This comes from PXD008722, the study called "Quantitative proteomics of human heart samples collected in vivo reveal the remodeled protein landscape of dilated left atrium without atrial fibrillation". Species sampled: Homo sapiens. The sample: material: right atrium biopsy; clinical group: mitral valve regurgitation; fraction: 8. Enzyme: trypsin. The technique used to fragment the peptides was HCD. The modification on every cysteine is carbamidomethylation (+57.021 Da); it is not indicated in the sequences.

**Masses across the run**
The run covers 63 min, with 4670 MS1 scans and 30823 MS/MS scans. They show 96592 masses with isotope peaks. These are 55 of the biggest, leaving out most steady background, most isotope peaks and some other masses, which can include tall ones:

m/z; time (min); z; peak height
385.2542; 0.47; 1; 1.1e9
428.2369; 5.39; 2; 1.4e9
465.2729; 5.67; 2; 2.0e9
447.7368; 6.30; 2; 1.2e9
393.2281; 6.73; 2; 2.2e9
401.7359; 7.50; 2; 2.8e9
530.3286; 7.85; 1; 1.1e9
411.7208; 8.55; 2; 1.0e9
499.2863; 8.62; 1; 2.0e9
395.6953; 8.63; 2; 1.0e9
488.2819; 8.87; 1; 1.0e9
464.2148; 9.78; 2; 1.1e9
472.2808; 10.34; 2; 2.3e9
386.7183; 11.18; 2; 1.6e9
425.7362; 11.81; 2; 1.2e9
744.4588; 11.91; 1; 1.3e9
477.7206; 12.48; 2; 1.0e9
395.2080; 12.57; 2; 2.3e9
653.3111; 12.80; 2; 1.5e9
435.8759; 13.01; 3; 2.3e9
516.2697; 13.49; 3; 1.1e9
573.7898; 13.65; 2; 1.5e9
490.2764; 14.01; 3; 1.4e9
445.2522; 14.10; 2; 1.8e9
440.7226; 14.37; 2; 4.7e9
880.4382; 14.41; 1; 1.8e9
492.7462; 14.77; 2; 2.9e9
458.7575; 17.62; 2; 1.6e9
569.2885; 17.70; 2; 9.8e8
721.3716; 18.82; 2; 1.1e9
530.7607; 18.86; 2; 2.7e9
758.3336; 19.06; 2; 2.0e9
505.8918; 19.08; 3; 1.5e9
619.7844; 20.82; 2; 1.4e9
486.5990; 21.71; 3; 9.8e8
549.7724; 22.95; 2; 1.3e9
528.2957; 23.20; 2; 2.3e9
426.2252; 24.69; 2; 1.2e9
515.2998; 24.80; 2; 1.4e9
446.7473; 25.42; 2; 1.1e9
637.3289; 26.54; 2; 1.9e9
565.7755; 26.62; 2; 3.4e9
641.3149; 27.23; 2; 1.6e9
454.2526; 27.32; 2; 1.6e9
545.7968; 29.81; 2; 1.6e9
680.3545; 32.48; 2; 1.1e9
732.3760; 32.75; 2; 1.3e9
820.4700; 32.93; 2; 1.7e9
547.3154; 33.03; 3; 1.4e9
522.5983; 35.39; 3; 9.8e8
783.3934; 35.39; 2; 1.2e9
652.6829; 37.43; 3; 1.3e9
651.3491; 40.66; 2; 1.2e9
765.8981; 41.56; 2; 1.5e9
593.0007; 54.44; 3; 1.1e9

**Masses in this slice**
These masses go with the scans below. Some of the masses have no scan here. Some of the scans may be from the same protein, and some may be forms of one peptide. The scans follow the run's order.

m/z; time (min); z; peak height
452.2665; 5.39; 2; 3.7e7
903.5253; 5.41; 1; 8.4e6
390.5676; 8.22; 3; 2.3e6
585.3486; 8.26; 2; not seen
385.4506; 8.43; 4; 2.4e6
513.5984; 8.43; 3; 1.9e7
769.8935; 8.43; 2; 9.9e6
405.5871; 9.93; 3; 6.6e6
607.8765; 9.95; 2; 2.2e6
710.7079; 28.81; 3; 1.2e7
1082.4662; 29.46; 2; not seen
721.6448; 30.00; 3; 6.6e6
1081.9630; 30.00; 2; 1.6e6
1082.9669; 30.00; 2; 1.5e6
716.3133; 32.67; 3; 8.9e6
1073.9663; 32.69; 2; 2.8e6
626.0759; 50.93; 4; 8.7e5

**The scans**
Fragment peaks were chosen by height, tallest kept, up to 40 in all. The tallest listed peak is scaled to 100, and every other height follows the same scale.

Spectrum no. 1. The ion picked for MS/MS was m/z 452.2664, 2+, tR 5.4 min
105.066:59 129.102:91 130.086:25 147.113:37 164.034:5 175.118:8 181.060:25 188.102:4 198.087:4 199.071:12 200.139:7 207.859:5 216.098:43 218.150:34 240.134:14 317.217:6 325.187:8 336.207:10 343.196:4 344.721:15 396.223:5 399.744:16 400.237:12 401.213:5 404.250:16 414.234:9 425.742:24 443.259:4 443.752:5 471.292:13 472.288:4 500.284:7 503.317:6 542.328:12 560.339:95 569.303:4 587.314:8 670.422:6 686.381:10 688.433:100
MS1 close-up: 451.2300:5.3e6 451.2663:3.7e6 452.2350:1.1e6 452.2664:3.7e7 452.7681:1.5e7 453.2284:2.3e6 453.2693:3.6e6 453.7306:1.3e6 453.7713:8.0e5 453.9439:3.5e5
Interpreted peaks: 129.102 is y1-H2O | 130.086 is y1-NH3 | 147.113 is y1 | 188.102 is a2 | 198.087 is b2-H2O | 199.071 is b2-NH3 | 200.139 is y2-H2O | 216.098 is b2 | 218.150 is y2 | 317.217 is y3 | 336.207 is y7-NH3(2+) | 343.196 is int(GVSV) | 344.721 is y7(2+) | 399.744 is y8-H2O(2+) | 400.237 is y8-NH3(2+) | 401.213 is b4 | 404.250 is y4 | 443.259 is prec-H2O(2+) | 443.752 is prec-NH3(2+) | 472.288 is a5 | 500.284 is b5 | 503.317 is y5 | 542.328 is y6-H2O | 560.339 is y6 | 569.303 is b6-H2O | 587.314 is b6 | 670.422 is y7-H2O | 686.381 is b7 | 688.433 is y7
Best candidate: SQKGVSVAK
Chance of being right: 99%
From: Titin (TTN, Q8WZ42)

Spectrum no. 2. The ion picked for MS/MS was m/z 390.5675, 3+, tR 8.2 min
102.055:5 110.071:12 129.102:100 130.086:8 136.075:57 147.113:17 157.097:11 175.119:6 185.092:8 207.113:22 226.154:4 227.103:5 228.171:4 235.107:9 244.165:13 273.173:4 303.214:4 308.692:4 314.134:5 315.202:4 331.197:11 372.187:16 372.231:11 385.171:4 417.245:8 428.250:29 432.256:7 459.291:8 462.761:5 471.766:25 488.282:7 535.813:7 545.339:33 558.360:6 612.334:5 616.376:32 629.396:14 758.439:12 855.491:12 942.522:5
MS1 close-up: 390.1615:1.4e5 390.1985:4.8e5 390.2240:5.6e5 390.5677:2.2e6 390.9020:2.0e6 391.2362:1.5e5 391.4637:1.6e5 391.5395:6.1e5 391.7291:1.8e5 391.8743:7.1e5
Interpreted peaks: 102.055 is imm E | 129.102 is y1-H2O | 130.086 is y1-NH3 | 147.113 is y1 | 157.097 is y3-H2O(2+) | 226.154 is y2-H2O | 228.171 is b2 | 244.165 is y2 | 314.134 is int(SPE) | 315.202 is b3 | 331.197 is y3 | 385.171 is int(SPEA) | 428.250 is y8(2+) | 459.291 is y4 | 462.761 is y9-H2O(2+) | 471.766 is y9(2+) | 535.813 is y10(2+) | 558.360 is y5 | 612.334 is b6 | 629.396 is y6 | 758.439 is y7 | 855.491 is y8 | 942.522 is y9
Best candidate: VKSPEAVKSPK
Chance of being right: 99%
From: Titin (TTN, Q8WZ42)

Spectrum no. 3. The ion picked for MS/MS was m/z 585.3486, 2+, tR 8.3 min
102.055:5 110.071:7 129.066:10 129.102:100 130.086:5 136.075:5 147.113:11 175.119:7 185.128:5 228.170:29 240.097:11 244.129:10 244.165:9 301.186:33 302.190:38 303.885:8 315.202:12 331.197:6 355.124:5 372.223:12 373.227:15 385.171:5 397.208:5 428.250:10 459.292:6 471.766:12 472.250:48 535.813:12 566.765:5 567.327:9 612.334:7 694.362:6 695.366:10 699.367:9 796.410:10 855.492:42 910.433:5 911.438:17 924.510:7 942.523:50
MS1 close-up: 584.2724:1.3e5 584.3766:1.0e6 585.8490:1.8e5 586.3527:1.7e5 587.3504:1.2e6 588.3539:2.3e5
Same neutral mass as scan 2, in a different charge state and at about the same time. Recurring here: scan 2's y2, y3, y4, y8, y8(2+), y9, y9(2+) and y10(2+).
Interpreted peaks: 102.055 is imm E | 129.102 is y1-H2O | 130.086 is y1-NH3 | 147.113 is y1 | 228.170 is b2 | 244.165 is y2 | 315.202 is b3 | 331.197 is y3 | 385.171 is int(SPEA) | 397.208 is int(PEAV) | 428.250 is y8(2+) | 459.292 is y4 | 471.766 is y9(2+) | 535.813 is y10(2+) | 612.334 is b6 | 855.492 is y8 | 924.510 is y9-H2O | 942.523 is y9
Best candidate: VKSPEAVKSPK
Chance of being right: 99%
From: Titin (TTN, Q8WZ42)

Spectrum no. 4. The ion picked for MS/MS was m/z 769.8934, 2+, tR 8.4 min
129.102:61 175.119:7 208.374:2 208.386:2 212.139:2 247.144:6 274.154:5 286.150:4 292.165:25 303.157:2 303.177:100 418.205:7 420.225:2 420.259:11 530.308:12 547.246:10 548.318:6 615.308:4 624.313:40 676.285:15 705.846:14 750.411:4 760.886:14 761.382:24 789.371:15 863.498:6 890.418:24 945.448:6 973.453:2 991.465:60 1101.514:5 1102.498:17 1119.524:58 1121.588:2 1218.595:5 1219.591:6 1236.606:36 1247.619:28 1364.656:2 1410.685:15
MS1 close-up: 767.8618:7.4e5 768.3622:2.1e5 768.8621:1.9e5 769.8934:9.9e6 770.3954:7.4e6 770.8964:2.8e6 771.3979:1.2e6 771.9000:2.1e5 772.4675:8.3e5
Interpreted peaks: 175.119 is y1 | 274.154 is b2-H2O | 286.150 is y2-NH3 | 292.165 is b2 | 303.177 is y2 | 418.205 is y3 | 420.225 is int(YKQ) | 420.259 is b3 | 530.308 is b4-H2O | 547.246 is y4 | 548.318 is b4 | 615.308 is y10-H2O(2+) | 624.313 is y10(2+) | 676.285 is y5 | 705.846 is y11(2+) | 750.411 is b6 | 760.886 is prec-H2O(2+) | 761.382 is prec-NH3(2+) | 789.371 is y6 | 863.498 is b7 | 890.418 is y7 | 973.453 is y8-H2O | 991.465 is y8 | 1101.514 is y9-H2O | 1102.498 is y9-NH3 | 1119.524 is y9 | 1121.588 is b9 | 1218.595 is b10-H2O | 1219.591 is b10-NH3 | 1236.606 is b10 | 1247.619 is y10 | 1364.656 is b11 | 1410.685 is y11
Best candidate: KYKQTTIEEDQR
Chance of being right: 99%
From: Titin (TTN, Q8WZ42)

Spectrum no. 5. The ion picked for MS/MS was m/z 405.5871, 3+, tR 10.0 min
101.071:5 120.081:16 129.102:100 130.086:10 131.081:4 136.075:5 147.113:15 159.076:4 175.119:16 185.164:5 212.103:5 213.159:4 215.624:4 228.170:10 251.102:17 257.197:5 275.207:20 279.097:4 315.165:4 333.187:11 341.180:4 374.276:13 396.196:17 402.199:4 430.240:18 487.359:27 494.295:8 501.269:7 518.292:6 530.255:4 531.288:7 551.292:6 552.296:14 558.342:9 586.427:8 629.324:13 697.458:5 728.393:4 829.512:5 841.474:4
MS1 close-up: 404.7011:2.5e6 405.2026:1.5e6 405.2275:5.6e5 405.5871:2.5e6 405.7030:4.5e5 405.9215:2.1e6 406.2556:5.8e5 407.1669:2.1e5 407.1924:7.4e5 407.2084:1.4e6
Interpreted peaks: 101.071 is imm Q | 129.102 is y1-H2O | 130.086 is y1-NH3 | 147.113 is y1 | 228.170 is b2 | 257.197 is a3 | 275.207 is y2 | 315.165 is b6(2+) | 374.276 is y3 | 402.199 is int(KGTD) | 487.359 is y4 | 494.295 is y9(2+) | 501.269 is b5 | 558.342 is y10(2+) | 586.427 is y5 | 629.324 is b6 | 697.458 is y6-NH3 | 728.393 is b7 | 829.512 is y7 | 841.474 is b8
Best candidate: VKGTDQVLVKK
Chance of being right: 99%
From: Titin (TTN, Q8WZ42)

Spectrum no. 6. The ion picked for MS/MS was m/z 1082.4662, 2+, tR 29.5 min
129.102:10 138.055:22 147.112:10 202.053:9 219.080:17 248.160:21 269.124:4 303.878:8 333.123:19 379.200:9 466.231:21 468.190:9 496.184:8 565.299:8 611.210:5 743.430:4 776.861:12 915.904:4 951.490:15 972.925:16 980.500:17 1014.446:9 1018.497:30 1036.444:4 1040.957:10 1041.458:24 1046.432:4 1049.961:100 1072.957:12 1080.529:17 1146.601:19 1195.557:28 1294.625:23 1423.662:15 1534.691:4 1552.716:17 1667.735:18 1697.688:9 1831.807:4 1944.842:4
Interpreted peaks: 129.102 is y1-H2O | 147.112 is y1 | 219.080 is b2 | 248.160 is y2 | 269.124 is b3-CH4SO | 333.123 is b3 | 379.200 is y3 | 466.231 is y4 | 468.190 is a4 | 496.184 is b4 | 565.299 is y5 | 611.210 is b5 | 776.861 is y13(2+) | 915.904 is y15(2+) | 951.490 is y8 | 972.925 is y16(2+) | 1049.961 is prec-CH4SO(2+) | 1072.957 is prec-H2O(2+) | 1080.529 is y9 | 1195.557 is y10 | 1294.625 is y11 | 1423.662 is y12 | 1534.691 is y13-H2O | 1552.716 is y13 | 1667.735 is y14 | 1697.688 is b14 | 1944.842 is y16
Best candidate: AM(ox)NYDEEVDETREVSMTK via the M+1 peak
Chance of being right: 99%
From: Titin (TTN, Q8WZ42)

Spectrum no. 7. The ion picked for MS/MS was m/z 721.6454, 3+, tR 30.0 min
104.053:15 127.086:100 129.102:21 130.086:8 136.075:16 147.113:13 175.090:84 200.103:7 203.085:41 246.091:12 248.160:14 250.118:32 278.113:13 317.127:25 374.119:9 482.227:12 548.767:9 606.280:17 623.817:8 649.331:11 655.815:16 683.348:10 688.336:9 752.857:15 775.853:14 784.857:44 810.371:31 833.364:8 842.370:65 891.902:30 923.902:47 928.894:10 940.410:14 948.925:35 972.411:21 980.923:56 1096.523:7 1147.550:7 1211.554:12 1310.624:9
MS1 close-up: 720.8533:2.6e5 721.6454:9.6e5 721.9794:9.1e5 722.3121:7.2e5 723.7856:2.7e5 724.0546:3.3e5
Interpreted peaks: 104.053 is imm M | 129.102 is y1-H2O | 130.086 is y1-NH3 | 136.075 is imm Y | 147.113 is y1 | 175.090 is a2 | 203.085 is b2 | 246.091 is int(MN) | 248.160 is y2 | 250.118 is int(NY-CO) | 278.113 is int(NY) | 317.127 is b3 | 374.119 is int(DEE) | 482.227 is y4 | 548.767 is y9(2+) | 606.280 is y10(2+) | 623.817 is y11-CH4SO(2+) | 655.815 is y11(2+) | 752.857 is y13-CH4SO(2+) | 775.853 is y13-H2O(2+) | 784.857 is y13(2+) | 810.371 is y14-CH4SO(2+) | 833.364 is y14-H2O(2+) | 842.370 is y14(2+) | 891.902 is y15-CH4SO(2+) | 923.902 is y15(2+) | 948.925 is y16-CH4SO(2+) | 972.411 is y16-NH3(2+) | 980.923 is y16(2+) | 1096.523 is y9 | 1147.550 is y10-CH4SO | 1211.554 is y10 | 1310.624 is y11
Best candidate: AMNYDEEVDETREVSM(ox)TK
Chance of being right: 99%
From: Titin (TTN, Q8WZ42)

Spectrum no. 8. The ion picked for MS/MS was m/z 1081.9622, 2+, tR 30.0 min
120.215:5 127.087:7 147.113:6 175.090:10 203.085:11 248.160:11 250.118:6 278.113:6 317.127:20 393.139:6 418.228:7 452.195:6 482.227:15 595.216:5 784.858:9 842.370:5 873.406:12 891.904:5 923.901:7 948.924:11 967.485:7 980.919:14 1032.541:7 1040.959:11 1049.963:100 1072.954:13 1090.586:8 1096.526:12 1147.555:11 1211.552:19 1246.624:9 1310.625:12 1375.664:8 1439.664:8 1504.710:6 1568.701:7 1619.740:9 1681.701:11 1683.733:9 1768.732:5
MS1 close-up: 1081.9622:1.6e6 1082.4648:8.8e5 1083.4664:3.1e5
The same neutral mass as scan 7, at another charge and at about the same time. The peaks in common include scan 7's y4, y9, y10, y11, y13(2+), y14(2+), y15(2+) and y16(2+).
Interpreted peaks: 147.113 is y1 | 175.090 is a2 | 203.085 is b2 | 248.160 is y2 | 250.118 is int(NY-CO) | 278.113 is int(NY) | 317.127 is b3 | 393.139 is int(NYD) | 418.228 is y4-CH4SO | 482.227 is y4 | 595.216 is b5 | 784.858 is y13(2+) | 842.370 is y14(2+) | 891.904 is y15-CH4SO(2+) | 923.901 is y15(2+) | 948.924 is y16-CH4SO(2+) | 967.485 is y8 | 980.919 is y16(2+) | 1049.963 is prec-CH4SO(2+) | 1072.954 is prec-H2O(2+) | 1096.526 is y9 | 1147.555 is y10-CH4SO | 1211.552 is y10 | 1246.624 is y11-CH4SO | 1310.625 is y11 | 1375.664 is y12-CH4SO | 1439.664 is y12 | 1504.710 is y13-CH4SO | 1568.701 is y13 | 1619.740 is y14-CH4SO | 1681.701 is b14 | 1683.733 is y14 | 1768.732 is b15
Best candidate: AMNYDEEVDETREVSM(ox)TK
Chance of being right: 99%
From: Titin (TTN, Q8WZ42)

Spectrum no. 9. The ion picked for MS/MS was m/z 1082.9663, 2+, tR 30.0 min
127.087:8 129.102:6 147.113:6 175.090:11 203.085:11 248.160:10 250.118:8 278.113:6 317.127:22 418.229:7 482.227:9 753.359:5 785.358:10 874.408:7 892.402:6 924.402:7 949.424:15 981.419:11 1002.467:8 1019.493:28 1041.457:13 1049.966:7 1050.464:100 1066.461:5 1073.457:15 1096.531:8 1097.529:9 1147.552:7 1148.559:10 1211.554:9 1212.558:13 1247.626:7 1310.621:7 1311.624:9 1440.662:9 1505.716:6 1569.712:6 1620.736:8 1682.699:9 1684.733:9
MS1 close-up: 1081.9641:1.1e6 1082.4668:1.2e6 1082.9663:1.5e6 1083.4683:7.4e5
Interpreted peaks: 129.102 is y1-H2O | 147.113 is y1 | 175.090 is a2 | 203.085 is b2 | 248.160 is y2 | 317.127 is b3 | 418.229 is y4-CH4SO | 482.227 is y4 | 1049.966 is prec-CH4SO(2+) | 1050.464 is prec-CH4SO(2+) isotope | 1073.457 is prec-NH3(2+) | 1096.531 is y9 | 1097.529 is y9 isotope | 1147.552 is y10-CH4SO | 1148.559 is y10-CH4SO isotope | 1211.554 is y10 | 1212.558 is y10 isotope | 1310.621 is y11 | 1311.624 is y11 isotope
Best candidate: AMNYDEEVDETREVSM(ox)TK via the M+2 peak
Chance of being right: 90%
From: Titin (TTN, Q8WZ42)

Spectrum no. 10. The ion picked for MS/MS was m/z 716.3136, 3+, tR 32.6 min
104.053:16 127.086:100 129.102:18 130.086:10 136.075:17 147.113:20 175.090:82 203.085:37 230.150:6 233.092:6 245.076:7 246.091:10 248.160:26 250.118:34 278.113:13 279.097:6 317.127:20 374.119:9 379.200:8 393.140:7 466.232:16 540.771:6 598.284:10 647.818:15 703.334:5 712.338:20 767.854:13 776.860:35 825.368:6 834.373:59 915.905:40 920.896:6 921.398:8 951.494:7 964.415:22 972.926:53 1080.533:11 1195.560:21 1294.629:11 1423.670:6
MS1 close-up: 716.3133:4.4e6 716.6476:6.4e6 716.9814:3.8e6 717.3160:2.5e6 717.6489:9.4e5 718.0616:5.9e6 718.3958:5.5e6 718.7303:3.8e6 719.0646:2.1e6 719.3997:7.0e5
Relative to scan 8, the neutral mass is about 15.99 Da lighter. The peaks in common include scan 8's b2, b3, y1 and y2. Moved by the same mass: that scan's y4 to 466.232, y8 to 951.494, y9 to 1080.533, y10 to 1195.560, y11 to 1294.629.
Interpreted peaks: 104.053 is imm M | 129.102 is y1-H2O | 130.086 is y1-NH3 | 136.075 is imm Y | 147.113 is y1 | 175.090 is a2 | 203.085 is b2 | 230.150 is y2-H2O | 245.076 is int(DE) | 246.091 is int(MN) | 248.160 is y2 | 250.118 is int(NY-CO) | 278.113 is int(NY) | 279.097 is int(YD) | 317.127 is b3 | 374.119 is int(DEE) | 379.200 is y3 | 393.140 is int(NYD) | 466.232 is y4 | 540.771 is y9(2+) | 598.284 is y10(2+) | 647.818 is y11(2+) | 703.334 is y12-H2O(2+) | 712.338 is y12(2+) | 767.854 is y13-H2O(2+) | 776.860 is y13(2+) | 825.368 is y14-H2O(2+) | 834.373 is y14(2+) | 915.905 is y15(2+) | 951.494 is y8 | 964.415 is y16-NH3(2+) | 972.926 is y16(2+) | 1080.533 is y9 | 1195.560 is y10 | 1294.629 is y11 | 1423.670 is y12
Best candidate: AMNYDEEVDETREVSMTK
Chance of being right: 99%
From: Titin (TTN, Q8WZ42)

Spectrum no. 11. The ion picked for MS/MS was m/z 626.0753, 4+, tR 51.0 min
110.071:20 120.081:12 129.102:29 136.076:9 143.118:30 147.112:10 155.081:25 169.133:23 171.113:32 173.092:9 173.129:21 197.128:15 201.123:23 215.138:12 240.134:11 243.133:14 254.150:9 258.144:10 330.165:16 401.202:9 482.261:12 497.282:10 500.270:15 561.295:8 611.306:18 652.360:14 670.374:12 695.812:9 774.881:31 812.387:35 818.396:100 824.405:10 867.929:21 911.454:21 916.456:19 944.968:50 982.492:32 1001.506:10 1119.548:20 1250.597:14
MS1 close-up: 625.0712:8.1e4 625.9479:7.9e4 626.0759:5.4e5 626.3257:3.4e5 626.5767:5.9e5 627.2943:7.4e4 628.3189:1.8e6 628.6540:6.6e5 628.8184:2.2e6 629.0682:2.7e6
Interpreted peaks: 110.071 is imm H | 129.102 is y1-H2O | 143.118 is a2 | 147.112 is y1 | 155.081 is int(GP) | 169.133 is int(PV-CO) | 171.113 is b2 | 173.129 is int(SI-CO) | 197.128 is int(PV) | 201.123 is int(SI) | 215.138 is int(IE-CO) | 240.134 is b3-H2O | 243.133 is int(IE) | 254.150 is int(GPV) | 258.144 is b3 | 330.165 is int(SIE) | 401.202 is int(ASIE) | 482.261 is b5-H2O | 497.282 is y5 | 500.270 is b5 | 611.306 is y18(3+) | 652.360 is b7-H2O | 670.374 is b7 | 774.881 is y15(2+) | 812.387 is y8 | 818.396 is y16(2+) | 867.929 is y17(2+) | 911.454 is y9 | 916.456 is y18(2+) | 944.968 is y19(2+) | 982.492 is y10 | 1001.506 is y20(2+) | 1119.548 is y11 | 1250.597 is y12
Best candidate: VASIEIGPVSGQIMHAVGEEGGHVK
Chance of being right: 99%
From: Titin (TTN, Q8WZ42)

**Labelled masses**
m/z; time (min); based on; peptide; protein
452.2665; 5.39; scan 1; SQKGVSVAK; TTN
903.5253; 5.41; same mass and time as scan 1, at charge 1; SQKGVSVAK; TTN
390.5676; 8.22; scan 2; VKSPEAVKSPK; TTN
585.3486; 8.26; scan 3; VKSPEAVKSPK; TTN
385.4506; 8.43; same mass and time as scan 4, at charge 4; KYKQTTIEEDQR; TTN
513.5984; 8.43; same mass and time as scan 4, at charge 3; KYKQTTIEEDQR; TTN
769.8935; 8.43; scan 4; KYKQTTIEEDQR; TTN
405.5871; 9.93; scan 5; VKGTDQVLVKK; TTN
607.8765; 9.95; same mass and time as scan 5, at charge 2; VKGTDQVLVKK; TTN
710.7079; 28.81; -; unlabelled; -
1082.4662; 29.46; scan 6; AM(ox)NYDEEVDETREVSMTK via the M+1 peak; TTN
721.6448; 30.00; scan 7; AMNYDEEVDETREVSM(ox)TK; TTN
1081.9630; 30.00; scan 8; AMNYDEEVDETREVSM(ox)TK; TTN
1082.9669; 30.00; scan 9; AMNYDEEVDETREVSM(ox)TK via the M+2 peak; TTN
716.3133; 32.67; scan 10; AMNYDEEVDETREVSMTK; TTN
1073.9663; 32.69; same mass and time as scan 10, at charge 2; AMNYDEEVDETREVSMTK; TTN
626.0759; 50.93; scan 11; VASIEIGPVSGQIMHAVGEEGGHVK; TTN

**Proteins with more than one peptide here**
- Scans 1, 2, 3, 4, 5, 6, 7, 8, 9, 10 and 11: 6 peptides of Titin (TTN, Q8WZ42). These scans cover residues 32148-32165, 32211-32221, 32478-32486, 32489-32513, 32906-32917 and 33600-33610 of its 34350 residues.